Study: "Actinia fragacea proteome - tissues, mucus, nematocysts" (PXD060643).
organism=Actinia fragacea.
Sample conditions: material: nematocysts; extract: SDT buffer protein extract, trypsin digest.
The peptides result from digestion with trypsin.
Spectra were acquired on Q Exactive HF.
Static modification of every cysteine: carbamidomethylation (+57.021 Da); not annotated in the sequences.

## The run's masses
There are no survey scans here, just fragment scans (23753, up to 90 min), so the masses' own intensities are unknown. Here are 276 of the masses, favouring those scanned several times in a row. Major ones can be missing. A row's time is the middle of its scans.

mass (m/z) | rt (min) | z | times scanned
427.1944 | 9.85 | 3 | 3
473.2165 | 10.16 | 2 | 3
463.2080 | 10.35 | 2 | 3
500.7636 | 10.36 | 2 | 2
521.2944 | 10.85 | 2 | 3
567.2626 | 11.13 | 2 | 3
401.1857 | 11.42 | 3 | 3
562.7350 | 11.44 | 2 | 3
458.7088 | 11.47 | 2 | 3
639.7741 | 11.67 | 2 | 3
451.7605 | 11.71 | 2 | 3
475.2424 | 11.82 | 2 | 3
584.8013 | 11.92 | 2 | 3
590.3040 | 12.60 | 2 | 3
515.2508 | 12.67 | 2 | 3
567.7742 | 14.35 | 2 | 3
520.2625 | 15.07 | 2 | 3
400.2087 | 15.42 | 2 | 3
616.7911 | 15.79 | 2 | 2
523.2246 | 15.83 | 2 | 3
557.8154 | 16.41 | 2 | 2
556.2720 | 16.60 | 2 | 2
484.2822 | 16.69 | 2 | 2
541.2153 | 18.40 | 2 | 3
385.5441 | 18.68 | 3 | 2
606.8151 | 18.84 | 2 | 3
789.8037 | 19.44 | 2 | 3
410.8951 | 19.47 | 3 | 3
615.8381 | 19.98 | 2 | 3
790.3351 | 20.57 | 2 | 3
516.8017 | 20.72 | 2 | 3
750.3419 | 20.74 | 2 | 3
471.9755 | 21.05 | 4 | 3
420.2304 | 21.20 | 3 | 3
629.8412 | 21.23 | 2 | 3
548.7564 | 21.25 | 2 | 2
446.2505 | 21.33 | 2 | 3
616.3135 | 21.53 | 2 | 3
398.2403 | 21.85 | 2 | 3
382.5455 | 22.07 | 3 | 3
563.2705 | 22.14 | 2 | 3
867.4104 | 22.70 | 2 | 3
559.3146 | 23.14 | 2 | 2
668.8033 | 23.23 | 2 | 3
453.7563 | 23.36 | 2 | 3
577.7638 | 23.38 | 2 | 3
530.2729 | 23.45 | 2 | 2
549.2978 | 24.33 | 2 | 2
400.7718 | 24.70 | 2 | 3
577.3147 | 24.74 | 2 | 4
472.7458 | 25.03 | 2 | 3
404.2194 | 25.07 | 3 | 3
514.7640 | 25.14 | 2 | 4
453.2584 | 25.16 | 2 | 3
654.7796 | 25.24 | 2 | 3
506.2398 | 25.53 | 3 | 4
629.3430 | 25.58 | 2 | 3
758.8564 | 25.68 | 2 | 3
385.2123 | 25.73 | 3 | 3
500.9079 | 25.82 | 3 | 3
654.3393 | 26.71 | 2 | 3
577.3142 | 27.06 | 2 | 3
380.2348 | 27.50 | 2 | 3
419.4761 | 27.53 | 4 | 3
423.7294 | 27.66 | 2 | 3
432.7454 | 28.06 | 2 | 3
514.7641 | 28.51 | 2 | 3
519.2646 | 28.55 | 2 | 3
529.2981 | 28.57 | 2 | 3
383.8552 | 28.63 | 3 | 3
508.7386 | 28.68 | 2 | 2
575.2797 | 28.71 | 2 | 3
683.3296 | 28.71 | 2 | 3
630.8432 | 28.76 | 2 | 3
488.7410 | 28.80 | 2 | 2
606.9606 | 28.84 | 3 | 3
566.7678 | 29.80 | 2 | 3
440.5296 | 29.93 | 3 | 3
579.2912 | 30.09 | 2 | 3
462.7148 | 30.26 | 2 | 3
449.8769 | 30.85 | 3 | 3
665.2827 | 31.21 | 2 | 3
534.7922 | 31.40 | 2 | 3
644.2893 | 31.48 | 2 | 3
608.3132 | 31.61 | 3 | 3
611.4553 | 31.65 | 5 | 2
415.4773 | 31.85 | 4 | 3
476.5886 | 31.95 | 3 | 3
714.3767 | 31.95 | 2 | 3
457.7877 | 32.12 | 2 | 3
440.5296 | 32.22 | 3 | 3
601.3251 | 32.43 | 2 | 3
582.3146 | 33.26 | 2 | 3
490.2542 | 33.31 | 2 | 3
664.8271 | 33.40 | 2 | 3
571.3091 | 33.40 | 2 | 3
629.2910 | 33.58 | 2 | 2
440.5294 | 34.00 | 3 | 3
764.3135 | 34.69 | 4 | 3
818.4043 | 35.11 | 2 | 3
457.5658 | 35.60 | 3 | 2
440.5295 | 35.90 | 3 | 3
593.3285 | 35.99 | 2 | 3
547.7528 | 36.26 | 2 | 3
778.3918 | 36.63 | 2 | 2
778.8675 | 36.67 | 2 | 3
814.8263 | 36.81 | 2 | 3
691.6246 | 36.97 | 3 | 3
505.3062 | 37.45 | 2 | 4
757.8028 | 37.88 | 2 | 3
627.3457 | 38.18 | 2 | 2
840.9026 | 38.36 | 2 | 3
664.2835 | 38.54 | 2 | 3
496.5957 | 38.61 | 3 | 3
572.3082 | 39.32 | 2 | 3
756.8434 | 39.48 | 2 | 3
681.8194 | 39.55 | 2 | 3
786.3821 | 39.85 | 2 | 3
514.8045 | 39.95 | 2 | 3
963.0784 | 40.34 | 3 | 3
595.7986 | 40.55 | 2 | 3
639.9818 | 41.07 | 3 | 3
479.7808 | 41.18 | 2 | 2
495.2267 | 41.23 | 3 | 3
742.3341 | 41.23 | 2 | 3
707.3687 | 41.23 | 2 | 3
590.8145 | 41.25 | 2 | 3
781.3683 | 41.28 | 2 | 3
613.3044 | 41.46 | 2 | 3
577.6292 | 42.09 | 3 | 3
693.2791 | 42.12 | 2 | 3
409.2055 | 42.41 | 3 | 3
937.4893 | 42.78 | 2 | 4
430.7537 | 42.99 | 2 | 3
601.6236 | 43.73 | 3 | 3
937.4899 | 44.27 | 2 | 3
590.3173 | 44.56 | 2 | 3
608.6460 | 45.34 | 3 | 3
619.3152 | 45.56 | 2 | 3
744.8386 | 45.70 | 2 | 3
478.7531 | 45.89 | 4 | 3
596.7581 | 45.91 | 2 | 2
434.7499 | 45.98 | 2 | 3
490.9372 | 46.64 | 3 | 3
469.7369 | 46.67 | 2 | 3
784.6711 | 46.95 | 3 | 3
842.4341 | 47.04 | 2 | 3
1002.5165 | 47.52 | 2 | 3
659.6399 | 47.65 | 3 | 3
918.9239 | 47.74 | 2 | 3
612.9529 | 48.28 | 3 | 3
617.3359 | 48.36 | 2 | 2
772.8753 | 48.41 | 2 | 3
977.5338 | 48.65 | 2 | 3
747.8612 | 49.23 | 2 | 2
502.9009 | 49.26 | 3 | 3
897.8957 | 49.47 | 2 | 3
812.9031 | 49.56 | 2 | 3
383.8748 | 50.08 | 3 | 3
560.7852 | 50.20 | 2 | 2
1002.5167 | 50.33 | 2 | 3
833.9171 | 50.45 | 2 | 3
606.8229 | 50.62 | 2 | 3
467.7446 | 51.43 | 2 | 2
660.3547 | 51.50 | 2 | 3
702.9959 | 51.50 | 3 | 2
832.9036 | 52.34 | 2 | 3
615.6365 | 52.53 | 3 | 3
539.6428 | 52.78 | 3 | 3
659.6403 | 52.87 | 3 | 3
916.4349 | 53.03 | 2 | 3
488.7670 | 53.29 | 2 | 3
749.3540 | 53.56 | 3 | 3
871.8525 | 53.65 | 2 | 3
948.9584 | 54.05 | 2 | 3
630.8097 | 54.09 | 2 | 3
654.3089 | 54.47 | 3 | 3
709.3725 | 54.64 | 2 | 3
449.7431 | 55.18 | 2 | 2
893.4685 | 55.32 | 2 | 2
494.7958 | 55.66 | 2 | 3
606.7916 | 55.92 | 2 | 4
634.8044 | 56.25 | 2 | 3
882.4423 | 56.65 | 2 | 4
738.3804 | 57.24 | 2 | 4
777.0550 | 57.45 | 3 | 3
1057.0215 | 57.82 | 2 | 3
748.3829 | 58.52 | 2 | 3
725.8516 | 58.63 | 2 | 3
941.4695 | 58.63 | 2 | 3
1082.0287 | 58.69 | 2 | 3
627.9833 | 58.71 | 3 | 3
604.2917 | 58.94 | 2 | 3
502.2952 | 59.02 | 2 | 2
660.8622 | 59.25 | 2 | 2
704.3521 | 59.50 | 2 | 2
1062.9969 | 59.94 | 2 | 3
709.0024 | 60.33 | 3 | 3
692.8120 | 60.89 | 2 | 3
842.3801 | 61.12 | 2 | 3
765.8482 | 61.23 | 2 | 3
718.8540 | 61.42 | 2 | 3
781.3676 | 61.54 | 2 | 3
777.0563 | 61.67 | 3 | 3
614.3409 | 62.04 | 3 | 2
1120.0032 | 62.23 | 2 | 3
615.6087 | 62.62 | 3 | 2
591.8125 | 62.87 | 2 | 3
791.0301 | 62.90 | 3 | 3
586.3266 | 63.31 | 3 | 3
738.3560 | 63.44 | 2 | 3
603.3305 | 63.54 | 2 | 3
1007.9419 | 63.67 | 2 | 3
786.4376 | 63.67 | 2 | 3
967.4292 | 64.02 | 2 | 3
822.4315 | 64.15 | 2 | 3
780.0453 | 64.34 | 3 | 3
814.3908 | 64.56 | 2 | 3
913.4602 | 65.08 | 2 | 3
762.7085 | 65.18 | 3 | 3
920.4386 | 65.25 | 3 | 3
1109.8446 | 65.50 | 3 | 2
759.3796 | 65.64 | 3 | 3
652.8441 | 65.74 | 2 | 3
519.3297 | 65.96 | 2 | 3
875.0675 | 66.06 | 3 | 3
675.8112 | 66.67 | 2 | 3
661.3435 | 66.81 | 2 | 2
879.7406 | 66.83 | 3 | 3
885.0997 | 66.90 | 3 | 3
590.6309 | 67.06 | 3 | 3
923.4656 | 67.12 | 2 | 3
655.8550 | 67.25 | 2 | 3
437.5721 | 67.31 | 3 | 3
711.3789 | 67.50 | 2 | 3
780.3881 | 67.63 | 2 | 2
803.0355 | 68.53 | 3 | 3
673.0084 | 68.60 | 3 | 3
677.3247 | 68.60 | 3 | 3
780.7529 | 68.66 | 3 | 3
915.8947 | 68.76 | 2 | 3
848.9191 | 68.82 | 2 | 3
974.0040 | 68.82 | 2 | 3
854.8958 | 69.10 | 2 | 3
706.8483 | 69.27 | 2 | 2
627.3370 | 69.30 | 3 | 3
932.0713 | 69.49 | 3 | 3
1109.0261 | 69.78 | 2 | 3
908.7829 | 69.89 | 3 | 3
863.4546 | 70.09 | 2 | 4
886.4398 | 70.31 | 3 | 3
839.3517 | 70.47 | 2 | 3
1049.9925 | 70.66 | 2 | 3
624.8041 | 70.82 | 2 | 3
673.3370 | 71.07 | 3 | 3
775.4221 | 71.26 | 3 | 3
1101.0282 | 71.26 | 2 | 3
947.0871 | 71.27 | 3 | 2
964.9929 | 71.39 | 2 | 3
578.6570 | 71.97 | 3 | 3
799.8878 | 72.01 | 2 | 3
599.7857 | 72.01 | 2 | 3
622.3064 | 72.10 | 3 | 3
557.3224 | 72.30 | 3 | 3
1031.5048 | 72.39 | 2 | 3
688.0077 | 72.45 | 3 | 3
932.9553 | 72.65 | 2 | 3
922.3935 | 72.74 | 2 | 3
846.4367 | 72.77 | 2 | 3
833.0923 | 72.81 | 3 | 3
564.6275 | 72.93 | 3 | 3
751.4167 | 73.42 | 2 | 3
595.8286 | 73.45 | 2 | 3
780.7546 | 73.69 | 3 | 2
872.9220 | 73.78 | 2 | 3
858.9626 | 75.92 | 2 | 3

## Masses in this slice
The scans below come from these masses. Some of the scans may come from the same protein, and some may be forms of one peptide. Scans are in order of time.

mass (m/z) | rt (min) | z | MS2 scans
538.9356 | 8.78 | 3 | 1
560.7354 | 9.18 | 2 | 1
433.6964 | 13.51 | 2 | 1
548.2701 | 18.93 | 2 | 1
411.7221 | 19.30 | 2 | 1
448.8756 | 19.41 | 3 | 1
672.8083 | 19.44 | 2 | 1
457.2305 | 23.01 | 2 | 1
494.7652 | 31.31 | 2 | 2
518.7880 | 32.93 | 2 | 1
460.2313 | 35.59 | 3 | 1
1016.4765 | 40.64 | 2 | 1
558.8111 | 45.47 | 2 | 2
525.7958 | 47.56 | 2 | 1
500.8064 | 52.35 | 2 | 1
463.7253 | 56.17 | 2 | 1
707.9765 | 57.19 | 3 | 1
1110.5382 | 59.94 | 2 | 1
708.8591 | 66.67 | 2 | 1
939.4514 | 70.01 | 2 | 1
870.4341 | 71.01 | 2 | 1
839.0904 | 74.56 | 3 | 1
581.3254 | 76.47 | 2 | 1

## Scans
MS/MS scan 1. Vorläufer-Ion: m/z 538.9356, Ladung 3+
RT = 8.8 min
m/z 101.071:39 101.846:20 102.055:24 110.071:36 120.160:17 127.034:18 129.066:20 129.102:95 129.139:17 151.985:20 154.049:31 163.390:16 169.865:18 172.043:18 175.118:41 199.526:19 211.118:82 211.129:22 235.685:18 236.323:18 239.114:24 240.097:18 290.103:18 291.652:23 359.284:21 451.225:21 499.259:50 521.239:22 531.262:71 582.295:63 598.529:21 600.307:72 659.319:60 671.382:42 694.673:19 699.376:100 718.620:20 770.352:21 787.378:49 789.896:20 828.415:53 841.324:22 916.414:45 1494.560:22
Peptide candidates:
1) RVNETVEQQNQNR (99%)
Labelled peaks: y1 at 175.118 | y4 at 531.262 | y5 at 659.319 | y6 at 787.378 | y7 at 916.414 | b4 at 499.259 | b5 at 600.307 | b6 at 699.376 | b7 at 828.415 | y6-NH3 at 770.352 | b5-H2O at 582.295 | b5-H2O++ at 291.652 | a6 at 671.382 | Q immonium at 101.071 | E immonium at 102.055

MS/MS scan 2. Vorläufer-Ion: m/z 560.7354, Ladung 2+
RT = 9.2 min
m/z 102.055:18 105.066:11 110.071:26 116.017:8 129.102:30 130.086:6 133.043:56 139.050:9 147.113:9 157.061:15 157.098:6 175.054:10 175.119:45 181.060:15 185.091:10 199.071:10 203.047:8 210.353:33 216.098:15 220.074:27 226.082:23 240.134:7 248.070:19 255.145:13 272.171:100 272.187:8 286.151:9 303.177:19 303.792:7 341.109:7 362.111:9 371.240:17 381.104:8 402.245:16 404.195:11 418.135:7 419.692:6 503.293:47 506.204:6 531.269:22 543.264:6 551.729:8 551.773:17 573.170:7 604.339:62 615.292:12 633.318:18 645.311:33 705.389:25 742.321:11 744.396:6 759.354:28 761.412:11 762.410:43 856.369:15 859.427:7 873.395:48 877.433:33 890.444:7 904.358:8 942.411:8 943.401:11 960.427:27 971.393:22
Peptide candidates:
1) CSNNNCVPR (99%)
Labelled peaks: y1 at 175.119 | y2 at 272.171 | y3 at 371.240 | y4 at 531.269 | y5 at 645.311 | y6 at 759.354 | y7 at 873.395 | y8 at 960.427 | b2 at 248.070 | b3 at 362.111 | y2-NH3 at 255.145 | y6-NH3 at 742.321 | y7-NH3 at 856.369 | y8-H2O at 942.411 | y8-NH3 at 943.401 | b5-NH3 at 573.170 | a1 at 133.043 | a2 at 220.074 | prec-H2O++ at 551.729

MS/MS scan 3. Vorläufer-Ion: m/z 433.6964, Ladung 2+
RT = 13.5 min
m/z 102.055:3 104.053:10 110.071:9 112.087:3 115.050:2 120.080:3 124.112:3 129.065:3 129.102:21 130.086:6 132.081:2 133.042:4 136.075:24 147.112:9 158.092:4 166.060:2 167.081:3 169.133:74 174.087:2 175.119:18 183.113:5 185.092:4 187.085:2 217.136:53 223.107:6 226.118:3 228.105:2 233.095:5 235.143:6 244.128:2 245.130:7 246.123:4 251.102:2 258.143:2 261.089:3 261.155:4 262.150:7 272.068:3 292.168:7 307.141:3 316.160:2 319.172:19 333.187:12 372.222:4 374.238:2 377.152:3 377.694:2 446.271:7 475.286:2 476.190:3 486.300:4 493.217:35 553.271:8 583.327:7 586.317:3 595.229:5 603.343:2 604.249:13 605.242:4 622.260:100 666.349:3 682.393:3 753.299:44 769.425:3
Peptide candidates:
1) LMECASR (99%)
Labelled peaks: y1 at 175.119 | y2 at 262.150 | y3 at 333.187 | y4 at 493.217 | y5 at 622.260 | y6 at 753.299 | y6++ at 377.152 | b2 at 245.130 | b5 at 605.242 | y1-NH3 at 158.092 | y3-NH3 at 316.160 | y4-NH3 at 476.190 | y5-H2O at 604.249 | a2 at 217.136 | int ME-CO at 233.095 | int ME at 261.089 | E immonium at 102.055 | M immonium at 104.053 | R-NH3 immonium at 112.087 | C(cam) immonium at 133.042

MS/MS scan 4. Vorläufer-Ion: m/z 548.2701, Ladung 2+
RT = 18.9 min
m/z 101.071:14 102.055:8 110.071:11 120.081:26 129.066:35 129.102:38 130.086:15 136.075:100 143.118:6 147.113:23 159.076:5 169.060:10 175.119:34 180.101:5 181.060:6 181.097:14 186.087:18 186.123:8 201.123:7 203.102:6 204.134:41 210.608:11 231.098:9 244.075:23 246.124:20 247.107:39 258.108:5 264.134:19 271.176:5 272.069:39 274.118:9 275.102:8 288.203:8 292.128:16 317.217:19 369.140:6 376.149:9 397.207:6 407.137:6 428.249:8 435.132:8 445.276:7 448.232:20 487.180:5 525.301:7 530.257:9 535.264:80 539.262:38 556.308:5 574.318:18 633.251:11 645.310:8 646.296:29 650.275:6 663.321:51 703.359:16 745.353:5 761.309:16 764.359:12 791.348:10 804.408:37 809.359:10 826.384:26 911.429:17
Peptide candidates:
1) QYTEEQLGK (99%)
Labelled peaks: y1 at 147.113 | y2 at 204.134 | y3 at 317.217 | y4 at 445.276 | y5 at 574.318 | y6 at 703.359 | y7 at 804.408 | b2 at 292.128 | y1-H2O at 129.102 | y1-NH3 at 130.086 | y2-H2O at 186.123 | y4-NH3 at 428.249 | y5-H2O at 556.308 | b2-H2O at 274.118 | b2-NH3 at 275.102 | b3-NH3 at 376.149 | b5-H2O at 633.251 | b6-H2O at 761.309 | a1 at 101.071 | a2 at 264.134 | prec-H2O++ at 539.262 | E immonium at 102.055 | Y immonium at 136.075

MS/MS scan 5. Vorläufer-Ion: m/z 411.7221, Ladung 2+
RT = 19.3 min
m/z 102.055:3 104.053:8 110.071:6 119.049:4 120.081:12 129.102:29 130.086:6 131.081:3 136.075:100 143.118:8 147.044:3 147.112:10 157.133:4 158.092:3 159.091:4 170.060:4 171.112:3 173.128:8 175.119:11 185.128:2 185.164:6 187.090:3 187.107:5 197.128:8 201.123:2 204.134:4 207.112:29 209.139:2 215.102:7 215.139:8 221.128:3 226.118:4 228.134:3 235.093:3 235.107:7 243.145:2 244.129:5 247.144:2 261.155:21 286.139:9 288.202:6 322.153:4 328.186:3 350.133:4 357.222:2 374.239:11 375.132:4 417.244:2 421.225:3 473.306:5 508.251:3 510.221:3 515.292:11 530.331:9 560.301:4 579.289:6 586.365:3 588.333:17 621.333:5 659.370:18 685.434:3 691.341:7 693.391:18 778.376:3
Peptide candidates:
1) YADVINK (99%)
Labelled peaks: y1 at 147.112 | y2 at 261.155 | y3 at 374.239 | y4 at 473.306 | y5 at 588.333 | y6 at 659.370 | b2 at 235.107 | b3 at 350.133 | y1-H2O at 129.102 | y1-NH3 at 130.086 | y2-H2O at 243.145 | y2-NH3 at 244.129 | a2 at 207.112 | int DV-CO at 187.107 | int DV at 215.102 | int IN at 228.134 | int ADV at 286.139 | int DVI at 328.186 | Y immonium at 136.075

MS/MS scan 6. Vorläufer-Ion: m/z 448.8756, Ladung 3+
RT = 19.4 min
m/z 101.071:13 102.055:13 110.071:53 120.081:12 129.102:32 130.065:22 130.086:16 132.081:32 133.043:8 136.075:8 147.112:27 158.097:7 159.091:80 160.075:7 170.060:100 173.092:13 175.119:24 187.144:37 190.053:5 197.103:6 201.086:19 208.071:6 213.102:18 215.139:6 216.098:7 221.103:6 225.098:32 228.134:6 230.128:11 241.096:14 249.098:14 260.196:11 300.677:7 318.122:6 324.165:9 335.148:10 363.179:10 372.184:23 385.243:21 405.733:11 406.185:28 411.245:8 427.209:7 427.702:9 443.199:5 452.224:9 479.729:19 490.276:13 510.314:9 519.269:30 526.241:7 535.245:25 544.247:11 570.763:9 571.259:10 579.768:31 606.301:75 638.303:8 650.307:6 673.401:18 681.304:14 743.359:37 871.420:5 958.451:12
Peptide candidates:
1) WAESQHSLACR (99%)
Labelled peaks: y1 at 175.119 | y2 at 335.148 | y3 at 406.185 | y4 at 519.269 | y5 at 606.301 | y6 at 743.359 | y6++ at 372.184 | y7 at 871.420 | y8 at 958.451 | y8++ at 479.729 | y9++ at 544.247 | y10++ at 579.768 | y2-NH3 at 318.122 | y6-H2O++ at 363.179 | y7-H2O++ at 427.209 | y7-NH3++ at 427.702 | y9-H2O++ at 535.245 | y10-H2O++ at 570.763 | y10-NH3++ at 571.259 | a2 at 230.128 | prec-NH3+++ at 443.199 | int AE-CO at 173.092 | int HS-CO at 197.103 | int AE at 201.086 | int SQ at 216.098 | int HS at 225.098 | Q immonium at 101.071 | E immonium at 102.055 | H immonium at 110.071 | C(cam) immonium at 133.043 | W immonium at 159.091

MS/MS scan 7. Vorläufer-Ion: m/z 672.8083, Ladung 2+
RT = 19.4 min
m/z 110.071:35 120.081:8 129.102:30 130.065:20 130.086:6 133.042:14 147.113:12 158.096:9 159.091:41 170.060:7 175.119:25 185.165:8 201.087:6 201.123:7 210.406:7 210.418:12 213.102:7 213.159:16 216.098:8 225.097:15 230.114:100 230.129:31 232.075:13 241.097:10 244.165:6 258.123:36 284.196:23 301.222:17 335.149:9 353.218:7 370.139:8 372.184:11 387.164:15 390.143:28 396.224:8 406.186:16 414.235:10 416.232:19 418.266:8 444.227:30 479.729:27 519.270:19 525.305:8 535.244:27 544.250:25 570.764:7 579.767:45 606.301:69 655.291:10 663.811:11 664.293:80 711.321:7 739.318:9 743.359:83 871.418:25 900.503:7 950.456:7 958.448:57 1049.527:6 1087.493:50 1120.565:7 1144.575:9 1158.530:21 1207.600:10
Same neutral mass as scan 6, at another charge and at about the same time. Recurring here: that scan's y5, y6, y6++, y7, y8, y8++, y9++ and y10++.
Peptide candidates:
1) WAESQHSLACR (99%)
Labelled peaks: y1 at 175.119 | y2 at 335.149 | y3 at 406.186 | y4 at 519.270 | y5 at 606.301 | y6 at 743.359 | y6++ at 372.184 | y7 at 871.418 | y8 at 958.448 | y8++ at 479.729 | y9 at 1087.493 | y9++ at 544.250 | y10 at 1158.530 | y10++ at 579.767 | b2 at 258.123 | b3 at 387.164 | b6 at 739.318 | y9-H2O++ at 535.244 | y10-H2O++ at 570.764 | a2 at 230.129 | a6 at 711.321 | prec-NH3++ at 664.293 | int AE at 201.087 | int SL at 201.123 | int SQ at 216.098 | int HS at 225.097 | int AC at 232.075 | H immonium at 110.071 | C(cam) immonium at 133.042 | W immonium at 159.091

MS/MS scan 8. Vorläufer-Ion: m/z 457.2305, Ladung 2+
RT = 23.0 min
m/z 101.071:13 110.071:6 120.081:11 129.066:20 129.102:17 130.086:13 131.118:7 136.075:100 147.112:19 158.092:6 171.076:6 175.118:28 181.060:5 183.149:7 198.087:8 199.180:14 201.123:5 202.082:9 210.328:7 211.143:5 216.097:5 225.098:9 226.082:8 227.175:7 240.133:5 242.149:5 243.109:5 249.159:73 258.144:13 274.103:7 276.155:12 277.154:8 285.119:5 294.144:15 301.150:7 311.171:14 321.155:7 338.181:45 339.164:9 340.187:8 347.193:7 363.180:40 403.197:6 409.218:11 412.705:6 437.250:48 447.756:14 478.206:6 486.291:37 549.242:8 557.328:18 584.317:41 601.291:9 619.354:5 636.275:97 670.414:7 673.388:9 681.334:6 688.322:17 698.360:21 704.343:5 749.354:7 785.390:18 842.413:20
Peptide candidates: no peptide assigned

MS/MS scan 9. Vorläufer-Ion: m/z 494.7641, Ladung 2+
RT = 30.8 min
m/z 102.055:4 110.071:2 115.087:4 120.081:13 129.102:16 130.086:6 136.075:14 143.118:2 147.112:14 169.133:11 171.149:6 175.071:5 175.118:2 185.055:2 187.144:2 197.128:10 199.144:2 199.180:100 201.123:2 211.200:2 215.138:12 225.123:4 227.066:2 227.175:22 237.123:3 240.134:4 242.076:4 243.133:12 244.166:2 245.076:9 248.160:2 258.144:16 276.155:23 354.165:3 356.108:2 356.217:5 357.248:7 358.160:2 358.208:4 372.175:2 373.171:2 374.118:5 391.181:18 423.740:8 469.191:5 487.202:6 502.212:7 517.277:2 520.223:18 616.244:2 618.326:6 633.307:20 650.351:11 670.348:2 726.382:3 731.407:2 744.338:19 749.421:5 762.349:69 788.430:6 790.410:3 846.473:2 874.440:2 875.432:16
Peptide candidates:
1) LIEIEDEK (99%)
Labelled peaks: y1 at 147.112 | y2 at 276.155 | y3 at 391.181 | y4 at 520.223 | y5 at 633.307 | y6 at 762.349 | y7 at 875.432 | b2 at 227.175 | b3 at 356.217 | y1-H2O at 129.102 | y1-NH3 at 130.086 | y2-H2O at 258.144 | y3-H2O at 373.171 | y4-H2O at 502.212 | y6-H2O at 744.338 | a2 at 199.180 | int IE-CO at 215.138 | int IE-H2O at 225.123 | int ED-H2O at 227.066 | int IE at 243.133 | int ED at 245.076 | int EIE-H2O at 354.165 | int EDE-H2O at 356.108 | int IED at 358.160 | int EIE at 372.175 | int EDE at 374.118 | int EIED at 487.202 | E immonium at 102.055

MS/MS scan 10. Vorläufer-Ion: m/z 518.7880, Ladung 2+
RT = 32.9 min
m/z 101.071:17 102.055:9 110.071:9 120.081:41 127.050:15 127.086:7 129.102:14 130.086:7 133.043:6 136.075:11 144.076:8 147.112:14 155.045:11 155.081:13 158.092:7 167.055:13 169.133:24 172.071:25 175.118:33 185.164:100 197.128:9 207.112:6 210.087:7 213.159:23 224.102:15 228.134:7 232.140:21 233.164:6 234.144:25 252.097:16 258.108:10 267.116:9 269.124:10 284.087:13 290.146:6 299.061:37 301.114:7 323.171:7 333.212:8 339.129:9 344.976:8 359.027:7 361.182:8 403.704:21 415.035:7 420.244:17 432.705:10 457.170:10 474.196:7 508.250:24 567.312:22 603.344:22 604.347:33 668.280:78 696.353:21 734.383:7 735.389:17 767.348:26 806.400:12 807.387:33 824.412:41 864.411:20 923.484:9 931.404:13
Peptide candidates:
1) LVQEFSVSK (99%)
Labelled peaks: y1 at 147.112 | y2 at 234.144 | y3 at 333.212 | y4 at 420.244 | y5 at 567.312 | y6 at 696.353 | y7 at 824.412 | y8 at 923.484 | b2 at 213.159 | y1-H2O at 129.102 | y1-NH3 at 130.086 | y7-H2O at 806.400 | y7-NH3 at 807.387 | y7-H2O++ at 403.704 | a2 at 185.164 | Q immonium at 101.071 | E immonium at 102.055 | F immonium at 120.081

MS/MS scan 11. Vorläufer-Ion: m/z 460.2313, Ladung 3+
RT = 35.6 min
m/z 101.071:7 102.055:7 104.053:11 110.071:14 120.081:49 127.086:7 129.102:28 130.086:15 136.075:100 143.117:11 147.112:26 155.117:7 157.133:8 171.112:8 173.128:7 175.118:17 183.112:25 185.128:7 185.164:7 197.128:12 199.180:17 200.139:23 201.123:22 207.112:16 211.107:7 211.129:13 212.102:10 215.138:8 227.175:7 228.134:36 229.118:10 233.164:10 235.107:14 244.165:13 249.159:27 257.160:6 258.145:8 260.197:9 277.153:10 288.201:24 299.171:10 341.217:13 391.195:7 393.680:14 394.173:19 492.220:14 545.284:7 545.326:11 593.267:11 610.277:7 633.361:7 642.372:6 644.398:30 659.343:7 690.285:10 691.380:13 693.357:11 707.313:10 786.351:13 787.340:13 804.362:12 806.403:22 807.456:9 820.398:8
Peptide candidates:
1) LNIAYPNTGCQK (99%)
Labelled peaks: y1 at 147.112 | y4 at 492.220 | y5 at 593.267 | y6 at 707.313 | y7 at 804.362 | b2 at 228.134 | b3 at 341.217 | y1-H2O at 129.102 | y1-NH3 at 130.086 | y2-H2O at 257.160 | y2-NH3 at 258.145 | y6-NH3 at 690.285 | y7-H2O at 786.351 | y7-NH3 at 787.340 | y7-H2O++ at 393.680 | y7-NH3++ at 394.173 | b2-NH3 at 211.107 | a2 at 200.139 | int NIA at 299.171 | Q immonium at 101.071 | Y immonium at 136.075

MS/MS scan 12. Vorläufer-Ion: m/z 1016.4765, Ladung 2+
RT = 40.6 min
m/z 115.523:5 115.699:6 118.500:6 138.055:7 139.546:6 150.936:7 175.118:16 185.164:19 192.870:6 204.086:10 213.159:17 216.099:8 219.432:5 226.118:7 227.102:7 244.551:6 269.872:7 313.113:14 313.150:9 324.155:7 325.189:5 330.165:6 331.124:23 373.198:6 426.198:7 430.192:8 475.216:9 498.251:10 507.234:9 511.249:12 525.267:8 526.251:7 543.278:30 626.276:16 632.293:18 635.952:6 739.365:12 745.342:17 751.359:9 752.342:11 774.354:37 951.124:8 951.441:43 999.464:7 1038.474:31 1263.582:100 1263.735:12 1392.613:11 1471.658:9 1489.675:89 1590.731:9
Peptide candidates:
1) LVDNTPEPQSPDIDGGYSK (99%)
Labelled peaks: y5 at 511.249 | y6 at 626.276 | y7 at 739.365 | y9 at 951.441 | y10 at 1038.474 | y12 at 1263.582 | y12++ at 632.293 | y13 at 1392.613 | y14 at 1489.675 | y14++ at 745.342 | y15 at 1590.731 | b2 at 213.159 | b5 at 543.278 | y14-H2O at 1471.658 | b5-H2O at 525.267 | b5-NH3 at 526.251 | b7-H2O at 751.359 | b7-NH3 at 752.342 | a2 at 185.164 | int NT at 216.099 | int PQ at 226.118 | int PE at 227.102 | int DNT-H2O at 313.113 | int NTP at 313.150 | int PEP at 324.155 | int DNT at 331.124 | int VDNT at 430.192

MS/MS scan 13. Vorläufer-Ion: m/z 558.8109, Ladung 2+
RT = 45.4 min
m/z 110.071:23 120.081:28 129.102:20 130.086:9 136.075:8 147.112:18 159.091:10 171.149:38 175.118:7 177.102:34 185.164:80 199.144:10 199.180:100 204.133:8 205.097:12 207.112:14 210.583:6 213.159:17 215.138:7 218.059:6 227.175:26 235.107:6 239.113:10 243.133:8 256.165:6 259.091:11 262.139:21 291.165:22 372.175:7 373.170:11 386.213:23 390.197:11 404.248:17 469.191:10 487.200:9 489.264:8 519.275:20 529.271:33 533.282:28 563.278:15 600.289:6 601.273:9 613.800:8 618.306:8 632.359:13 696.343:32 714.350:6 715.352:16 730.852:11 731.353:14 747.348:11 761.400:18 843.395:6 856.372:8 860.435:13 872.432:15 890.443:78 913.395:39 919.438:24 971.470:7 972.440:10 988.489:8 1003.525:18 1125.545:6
Against scan 9, this peptide measures about 128.09 Da heavier. Recurring here: that scan's b2 and y1. Shifted by that mass: scan 9's y2 to 404.248 (y3 here), y3 to 519.275 (y4 here), y5 to 761.400 (y6 here), y6 to 890.443 (y7 here), y7 to 1003.525 (y8 here).
Peptide candidates:
1) LIEIEDEKK (98%)
Labelled peaks: y1 at 147.112 | y3 at 404.248 | y4 at 519.275 | y6 at 761.400 | y7 at 890.443 | y8 at 1003.525 | b2 at 227.175 | y1-H2O at 129.102 | y1-NH3 at 130.086 | y7-H2O at 872.432 | a2 at 199.180 | int EIE at 372.175 | int DEK at 373.170 | int EIED at 487.200
Probably mixed in: VVGFWPNGNK (2+), giving b2 at 199.144 | b3 at 256.165 | y5 at 529.271 | y6 at 715.352 | y8 at 919.438 | b9 at 971.470

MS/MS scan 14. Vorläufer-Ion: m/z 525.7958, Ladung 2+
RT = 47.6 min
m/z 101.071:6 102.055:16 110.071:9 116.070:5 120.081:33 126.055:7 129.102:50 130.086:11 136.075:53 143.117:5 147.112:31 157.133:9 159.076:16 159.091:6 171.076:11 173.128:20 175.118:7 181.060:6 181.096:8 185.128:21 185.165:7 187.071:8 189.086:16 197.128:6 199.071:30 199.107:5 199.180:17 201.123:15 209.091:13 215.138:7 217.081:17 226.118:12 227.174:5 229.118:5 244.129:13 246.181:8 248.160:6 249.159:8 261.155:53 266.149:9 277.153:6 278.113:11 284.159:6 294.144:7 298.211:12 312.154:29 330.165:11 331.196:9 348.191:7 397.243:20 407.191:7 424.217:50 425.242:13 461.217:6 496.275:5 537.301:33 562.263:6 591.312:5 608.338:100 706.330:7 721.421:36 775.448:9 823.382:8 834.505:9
Peptide candidates:
1) ESLIALYNK (99%)
Labelled peaks: y1 at 147.112 | y2 at 261.155 | y3 at 424.217 | y4 at 537.301 | y5 at 608.338 | y6 at 721.421 | y7 at 834.505 | b2 at 217.081 | b3 at 330.165 | y1-H2O at 129.102 | y1-NH3 at 130.086 | y2-NH3 at 244.129 | y3-NH3 at 407.191 | y5-NH3 at 591.312 | b2-H2O at 199.071 | b3-H2O at 312.154 | b4-H2O at 425.242 | b5-H2O at 496.275 | a1 at 102.055 | a2 at 189.086 | int IA-CO at 157.133 | int SL-CO at 173.128 | int IA at 185.128 | int LI-CO at 199.180 | int SL at 201.123 | int LI at 227.174 | int LY-CO at 249.159 | int LY at 277.153 | int YN at 278.113 | int LIA at 298.211 | int ALY at 348.191 | Y immonium at 136.075

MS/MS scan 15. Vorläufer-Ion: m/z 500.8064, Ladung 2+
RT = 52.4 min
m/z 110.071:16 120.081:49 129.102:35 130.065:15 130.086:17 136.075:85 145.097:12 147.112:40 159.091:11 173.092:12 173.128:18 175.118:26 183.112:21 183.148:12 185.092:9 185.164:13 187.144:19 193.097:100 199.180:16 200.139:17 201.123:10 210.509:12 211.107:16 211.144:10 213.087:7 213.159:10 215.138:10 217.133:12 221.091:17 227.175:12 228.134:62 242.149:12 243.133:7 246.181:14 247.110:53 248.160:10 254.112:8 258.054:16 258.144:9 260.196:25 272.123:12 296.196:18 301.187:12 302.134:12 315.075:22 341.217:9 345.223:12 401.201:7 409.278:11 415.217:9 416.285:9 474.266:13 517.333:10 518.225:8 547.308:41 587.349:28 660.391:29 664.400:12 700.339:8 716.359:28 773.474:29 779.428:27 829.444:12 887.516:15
Peptide candidates:
1) LNIISDVVK (99%)
Labelled peaks: y1 at 147.112 | y2 at 246.181 | y5 at 547.308 | y6 at 660.391 | y7 at 773.474 | y8 at 887.516 | b2 at 228.134 | b3 at 341.217 | y1-H2O at 129.102 | y1-NH3 at 130.086 | b2-NH3 at 211.107 | a2 at 200.139 | int SDV at 302.134 | int SDVV at 401.201 | int ISDV at 415.217
Probably mixed in: GYDFTGVLK (2+), giving b2 at 221.091 | y2 at 260.196 | y4 at 416.285 | y5 at 517.333 | y6 at 664.400 | y7 at 779.428

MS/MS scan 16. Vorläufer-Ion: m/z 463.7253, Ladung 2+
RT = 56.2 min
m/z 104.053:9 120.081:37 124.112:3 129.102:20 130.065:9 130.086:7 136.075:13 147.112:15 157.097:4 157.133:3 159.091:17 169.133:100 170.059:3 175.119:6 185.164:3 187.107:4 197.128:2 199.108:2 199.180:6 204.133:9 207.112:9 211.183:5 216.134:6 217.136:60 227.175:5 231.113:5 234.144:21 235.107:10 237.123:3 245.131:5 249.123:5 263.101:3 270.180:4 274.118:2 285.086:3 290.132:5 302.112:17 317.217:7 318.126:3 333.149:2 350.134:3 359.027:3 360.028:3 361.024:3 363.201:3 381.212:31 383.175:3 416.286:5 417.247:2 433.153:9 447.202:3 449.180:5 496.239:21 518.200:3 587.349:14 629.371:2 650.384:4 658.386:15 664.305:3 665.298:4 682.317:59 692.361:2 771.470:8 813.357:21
Peptide candidates:
1) LMWDFSK (99%)
Labelled peaks: y1 at 147.112 | y2 at 234.144 | y3 at 381.212 | y4 at 496.239 | y5 at 682.317 | y6 at 813.357 | b2 at 245.131 | y1-H2O at 129.102 | y1-NH3 at 130.086 | y2-H2O at 216.134 | y3-H2O at 363.201 | y5-H2O at 664.305 | y5-NH3++ at 333.149 | a2 at 217.136 | int FS-CO at 207.112 | int FS at 235.107 | int DF at 263.101 | int WD-CO at 274.118 | int MW-CO at 290.132 | int WD at 302.112 | int MW at 318.126 | int DFS at 350.134 | int MWD at 433.153 | int WDF at 449.180 | M immonium at 104.053 | F immonium at 120.081 | W immonium at 159.091

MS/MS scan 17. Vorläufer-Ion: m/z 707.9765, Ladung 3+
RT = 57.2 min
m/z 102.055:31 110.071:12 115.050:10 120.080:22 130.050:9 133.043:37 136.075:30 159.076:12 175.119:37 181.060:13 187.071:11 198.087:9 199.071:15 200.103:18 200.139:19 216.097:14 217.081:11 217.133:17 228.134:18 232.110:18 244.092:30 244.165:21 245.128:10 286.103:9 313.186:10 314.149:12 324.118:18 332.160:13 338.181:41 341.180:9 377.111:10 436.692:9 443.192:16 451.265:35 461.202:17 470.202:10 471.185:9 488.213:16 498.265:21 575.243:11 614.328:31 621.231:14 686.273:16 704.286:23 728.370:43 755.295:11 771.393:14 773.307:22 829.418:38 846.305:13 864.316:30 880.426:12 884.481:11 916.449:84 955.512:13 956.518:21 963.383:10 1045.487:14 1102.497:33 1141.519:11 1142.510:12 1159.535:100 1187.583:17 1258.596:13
Peptide candidates:
1) QDPFSECVGGESTNYIYR (99%)
Labelled peaks: y1 at 175.119 | y2 at 338.181 | y3 at 451.265 | y4 at 614.328 | y5 at 728.370 | y6 at 829.418 | y7 at 916.449 | y8 at 1045.487 | y10 at 1159.535 | y11 at 1258.596 | b2 at 244.092 | b4 at 488.213 | b5 at 575.243 | b6 at 704.286 | b7 at 864.316 | b8 at 963.383 | y10-H2O at 1141.519 | y10-NH3 at 1142.510 | b3-NH3 at 324.118 | b4-H2O at 470.202 | b4-NH3 at 471.185 | b6-H2O at 686.273 | b7-H2O at 846.305 | a2 at 216.097 | int GG at 115.050 | int GE-CO at 159.076 | int GE at 187.071 | int SE-H2O at 199.071 | int SE at 217.081 | int PF-CO at 217.133 | int PF at 245.128 | int PFS-H2O at 314.149 | int PFS at 332.160 | int SEC at 377.111 | int PFSE at 461.202 | int PFSEC at 621.231 | E immonium at 102.055 | F immonium at 120.080 | C(cam) immonium at 133.043 | Y immonium at 136.075

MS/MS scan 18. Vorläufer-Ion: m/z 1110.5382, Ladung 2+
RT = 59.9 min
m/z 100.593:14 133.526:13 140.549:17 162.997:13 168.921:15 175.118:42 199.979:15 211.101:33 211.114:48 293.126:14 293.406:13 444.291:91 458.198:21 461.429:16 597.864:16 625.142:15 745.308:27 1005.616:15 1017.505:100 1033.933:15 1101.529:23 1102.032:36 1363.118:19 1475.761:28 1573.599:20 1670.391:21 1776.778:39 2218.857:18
Peptide candidates:
1) ADRDEASPYAAMLAAQDVAVR (90%)
Labelled peaks: y1 at 175.118 | y4 at 444.291 | y14 at 1475.761 | y19++ at 1017.505 | b4 at 458.198 | b7 at 745.308 | b17 at 1776.778 | prec-H2O++ at 1101.529 | prec-NH3++ at 1102.032

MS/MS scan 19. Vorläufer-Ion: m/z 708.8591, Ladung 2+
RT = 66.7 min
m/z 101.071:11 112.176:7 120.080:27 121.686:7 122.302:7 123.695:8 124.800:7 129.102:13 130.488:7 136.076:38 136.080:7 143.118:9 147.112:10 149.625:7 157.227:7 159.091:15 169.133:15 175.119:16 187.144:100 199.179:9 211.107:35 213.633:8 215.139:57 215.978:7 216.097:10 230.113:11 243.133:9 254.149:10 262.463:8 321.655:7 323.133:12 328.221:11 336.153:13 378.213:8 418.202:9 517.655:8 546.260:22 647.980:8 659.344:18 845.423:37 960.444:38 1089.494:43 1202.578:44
Peptide candidates:
1) TILEDWIQENR (99%)
Labelled peaks: y1 at 175.119 | y3 at 418.202 | y4 at 546.260 | y5 at 659.344 | y6 at 845.423 | y7 at 960.444 | y8 at 1089.494 | y9 at 1202.578 | b2 at 215.139 | b3 at 328.221 | a2 at 187.144 | int LE at 243.133 | Q immonium at 101.071 | W immonium at 159.091

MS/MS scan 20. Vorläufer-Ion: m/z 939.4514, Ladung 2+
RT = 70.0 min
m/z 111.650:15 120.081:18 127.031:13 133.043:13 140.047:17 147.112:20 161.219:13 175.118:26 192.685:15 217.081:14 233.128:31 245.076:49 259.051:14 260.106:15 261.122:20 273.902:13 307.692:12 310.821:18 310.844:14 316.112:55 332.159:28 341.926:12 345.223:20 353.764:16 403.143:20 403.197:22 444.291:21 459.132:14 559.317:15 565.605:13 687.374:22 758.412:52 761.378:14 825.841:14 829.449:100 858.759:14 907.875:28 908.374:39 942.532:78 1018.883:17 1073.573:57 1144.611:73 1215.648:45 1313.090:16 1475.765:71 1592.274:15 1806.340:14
Against scan 18, this peptide measures about 342.17 Da lighter. Recurring here: scan 18's y1, y4 and y14. Moved by the same mass: that scan's b7 to 403.143 (b4 here).
Peptide candidates:
1) DEASPYAAMLAAQDVAVR (90%)
Labelled peaks: y1 at 175.118 | y3 at 345.223 | y4 at 444.291 | y5 at 559.317 | y6 at 687.374 | y7 at 758.412 | y8 at 829.449 | y9 at 942.532 | y10 at 1073.573 | y11 at 1144.611 | y12 at 1215.648 | y14 at 1475.765 | b2 at 245.076 | b3 at 316.112 | b4 at 403.143 | a2 at 217.081 | int PY-CO at 233.128 | int PY at 261.122 | int PYA at 332.159 | int PYAA at 403.197

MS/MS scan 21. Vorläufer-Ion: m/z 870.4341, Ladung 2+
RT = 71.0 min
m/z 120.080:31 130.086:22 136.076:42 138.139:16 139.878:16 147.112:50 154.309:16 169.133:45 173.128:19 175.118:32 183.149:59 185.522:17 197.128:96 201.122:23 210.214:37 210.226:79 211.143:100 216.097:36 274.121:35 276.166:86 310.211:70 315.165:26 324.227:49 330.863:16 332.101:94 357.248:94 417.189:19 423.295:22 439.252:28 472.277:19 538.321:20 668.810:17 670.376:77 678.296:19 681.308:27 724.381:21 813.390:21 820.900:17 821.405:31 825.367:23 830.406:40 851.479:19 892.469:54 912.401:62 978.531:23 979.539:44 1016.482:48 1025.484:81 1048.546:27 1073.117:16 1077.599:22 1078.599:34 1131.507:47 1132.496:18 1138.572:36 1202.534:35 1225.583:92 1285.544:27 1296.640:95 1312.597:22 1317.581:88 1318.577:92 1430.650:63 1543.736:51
Peptide candidates:
1) VPLIDADWCPTDPLK (99%)
Labelled peaks: y1 at 147.112 | y3 at 357.248 | y4 at 472.277 | y6 at 670.376 | y7 at 830.406 | y8 at 1016.482 | y9 at 1131.507 | y11 at 1317.581 | y12 at 1430.650 | y13 at 1543.736 | y14++ at 820.900 | b2 at 197.128 | b3 at 310.211 | b4 at 423.295 | b5 at 538.321 | b7 at 724.381 | y1-NH3 at 130.086 | a2 at 169.133 | int PLI at 324.227 | int PLID at 439.252 | y14++ 13C at 821.405 | y11 13C at 1318.577

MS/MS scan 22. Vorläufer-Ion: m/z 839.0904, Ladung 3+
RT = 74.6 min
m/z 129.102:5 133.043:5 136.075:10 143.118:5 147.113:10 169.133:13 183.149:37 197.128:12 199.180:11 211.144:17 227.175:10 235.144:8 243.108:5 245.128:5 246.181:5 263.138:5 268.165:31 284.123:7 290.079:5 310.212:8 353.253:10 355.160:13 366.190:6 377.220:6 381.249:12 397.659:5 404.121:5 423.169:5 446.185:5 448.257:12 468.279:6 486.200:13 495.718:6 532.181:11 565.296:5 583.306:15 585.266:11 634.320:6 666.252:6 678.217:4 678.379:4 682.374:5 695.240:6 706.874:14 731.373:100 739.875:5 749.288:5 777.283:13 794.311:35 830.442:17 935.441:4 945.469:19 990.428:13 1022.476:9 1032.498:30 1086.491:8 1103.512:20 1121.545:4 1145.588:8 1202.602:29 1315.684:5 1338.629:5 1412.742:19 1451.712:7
Peptide candidates:
1) VYCENQPVLPIGLSDVPGEAMVK (99%)
Labelled peaks: y1 at 147.113 | y2 at 246.181 | y3 at 377.220 | y4 at 448.257 | y6 at 634.320 | y7 at 731.373 | y7++ at 366.190 | y8 at 830.442 | y9 at 945.469 | y10 at 1032.498 | y11 at 1145.588 | y12 at 1202.602 | y13 at 1315.684 | y14 at 1412.742 | y14++ at 706.874 | b2 at 263.138 | b3 at 423.169 | b5 at 666.252 | b6 at 794.311 | b8 at 990.428 | b9 at 1103.512 | y1-H2O at 129.102 | b2-H2O at 245.128 | b6-NH3 at 777.283 | b9-NH3 at 1086.491 | a2 at 235.144 | int PV-CO at 169.133 | int LP-CO at 183.149 | int PV at 197.128 | int LP at 211.144 | int NQ at 243.108 | int PIG at 268.165 | int PGE at 284.123 | int CE at 290.079 | int PVL at 310.212 | int PGEA at 355.160 | int LPIG at 381.249 | int CEN at 404.121 | int PIGLS at 468.279 | int PGEAM at 486.200 | int CENQ at 532.181 | int PIGLSD at 583.306 | int PGEAMV at 585.266 | C(cam) immonium at 133.043 | Y immonium at 136.075

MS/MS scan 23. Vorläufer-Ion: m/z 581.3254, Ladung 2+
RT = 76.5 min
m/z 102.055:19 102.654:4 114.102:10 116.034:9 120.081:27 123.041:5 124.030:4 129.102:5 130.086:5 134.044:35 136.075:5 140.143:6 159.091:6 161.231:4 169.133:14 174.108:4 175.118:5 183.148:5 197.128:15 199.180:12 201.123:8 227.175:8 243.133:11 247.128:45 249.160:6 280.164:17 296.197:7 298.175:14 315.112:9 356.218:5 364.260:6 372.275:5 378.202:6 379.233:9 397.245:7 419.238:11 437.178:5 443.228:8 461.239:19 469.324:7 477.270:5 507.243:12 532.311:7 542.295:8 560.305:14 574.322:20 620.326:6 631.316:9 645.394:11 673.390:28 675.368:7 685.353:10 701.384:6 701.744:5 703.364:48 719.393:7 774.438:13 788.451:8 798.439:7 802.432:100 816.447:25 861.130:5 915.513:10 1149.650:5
Peptide candidates:
1) VPVTYLELLD (99%)
Labelled peaks: y1 at 134.044 | y2 at 247.128 | b2 at 197.128 | b3 at 296.197 | b4 at 397.245 | b5 at 560.305 | b6 at 673.390 | b7 at 802.432 | b8 at 915.513 | y1-H2O at 116.034 | b4-H2O at 379.233 | b5-H2O at 542.295 | a2 at 169.133 | a5 at 532.311 | a6 at 645.394 | a7 at 774.438 | int PVT-H2O at 280.164 | int PVT at 298.175 | int LEL at 356.218 | int TYL at 378.202 | int PVTY at 461.239 | int VTYL at 477.270 | int TYLE at 507.243 | int PVTYL at 574.322 | int PVTYLE at 703.364 | E immonium at 102.055 | Y immonium at 136.075

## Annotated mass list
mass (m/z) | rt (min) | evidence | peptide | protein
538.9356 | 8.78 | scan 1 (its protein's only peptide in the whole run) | RVNETVEQQNQNR | Glutamic acid-rich protein-like (A0A6P8HPD5) (rests on one peptide)
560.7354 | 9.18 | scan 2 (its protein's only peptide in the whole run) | CSNNNCVPR | Neurotrypsin-like isoform X1 (A0A6P8HIV3) (rests on one peptide)
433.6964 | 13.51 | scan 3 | LMECASR | Coadhesin-like (A0A6P8I3W4)
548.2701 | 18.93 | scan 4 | QYTEEQLGK | Endophilin-B1-like isoform X2 (A0A6P8IXB0)
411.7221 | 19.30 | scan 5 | YADVINK | Coadhesin-like (A0A6P8I3W4)
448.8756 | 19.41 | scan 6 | WAESQHSLACR | Coadhesin-like (A0A6P8I3W4)
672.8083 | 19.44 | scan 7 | WAESQHSLACR | Coadhesin-like (A0A6P8I3W4)
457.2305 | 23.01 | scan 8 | not assigned | -
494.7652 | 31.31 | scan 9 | LIEIEDEK | 40S ribosomal protein S6 (A0A6P8HP05)
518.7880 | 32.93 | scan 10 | LVQEFSVSK | Coadhesin-like (A0A6P8I3W4)
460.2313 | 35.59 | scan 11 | LNIAYPNTGCQK | 40S ribosomal protein S6 (A0A6P8HP05)
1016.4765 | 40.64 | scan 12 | LVDNTPEPQSPDIDGGYSK | Coadhesin-like (A0A6P8I3W4)
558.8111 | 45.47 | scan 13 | LIEIEDEKK | 40S ribosomal protein S6 (A0A6P8HP05)
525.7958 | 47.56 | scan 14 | ESLIALYNK | NADH dehydrogenase [ubiquinone] 1 alpha subcomplex subunit 5-like (A0A6P8H8H6)
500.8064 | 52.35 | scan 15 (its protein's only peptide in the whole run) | LNIISDVVK | Geranylgeranyl pyrophosphate synthase-like (A0A6P8HUC6) (rests on one peptide)
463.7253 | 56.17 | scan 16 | LMWDFSK | Coadhesin-like (A0A6P8I3W4)
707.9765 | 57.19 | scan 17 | QDPFSECVGGESTNYIYR | Coadhesin-like (A0A6P8I3W4)
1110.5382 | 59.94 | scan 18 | ADRDEASPYAAMLAAQDVAVR | 40S ribosomal protein S14 (A0A6P8HDQ6)
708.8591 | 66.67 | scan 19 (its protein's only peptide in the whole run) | TILEDWIQENR | Guanylate-binding protein 4-like (A0A6P8JBE5) (rests on one peptide)
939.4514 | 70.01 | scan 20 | DEASPYAAMLAAQDVAVR | 40S ribosomal protein S14 (A0A6P8HDQ6)
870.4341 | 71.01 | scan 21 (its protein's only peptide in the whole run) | VPLIDADWCPTDPLK | Nucleoporin Nup37 (A0A6P8HWN9) (rests on one peptide)
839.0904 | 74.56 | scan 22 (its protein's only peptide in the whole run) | VYCENQPVLPIGLSDVPGEAMVK | Casein kinase II subunit beta (A0A6P8IU95) (rests on one peptide)
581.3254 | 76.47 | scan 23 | VPVTYLELLD | Endophilin-B1-like isoform X2 (A0A6P8IXB0)

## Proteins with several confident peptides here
- Scans 3, 5, 6, 7, 10, 12, 16 and 17: 7 peptides of Coadhesin-like (LOC116295811, A0A6P8I3W4, Actinia tenebrosa). These scans cover residues 73-83, 136-172, 220-226, 258-266, 282-288 and 353-359 of its 422 residues.
- Scans 4 and 23: 2 peptides of Endophilin-B1-like isoform X2 (LOC116304926, A0A6P8IXB0, Actinia tenebrosa). These scans cover residues 36-44 and 350-359 of its 359 residues.
- Scans 9, 11 and 13: 3 peptides of 40S ribosomal protein S6 (LOC116294612, A0A6P8HP05, Actinia tenebrosa). These scans cover residues 3-23 of its 245 residues.
- Scans 18 and 20: 2 peptides of 40S ribosomal protein S14 (LOC116290846, A0A6P8HDQ6, Actinia tenebrosa). These scans cover residues 65-85 of its 152 residues.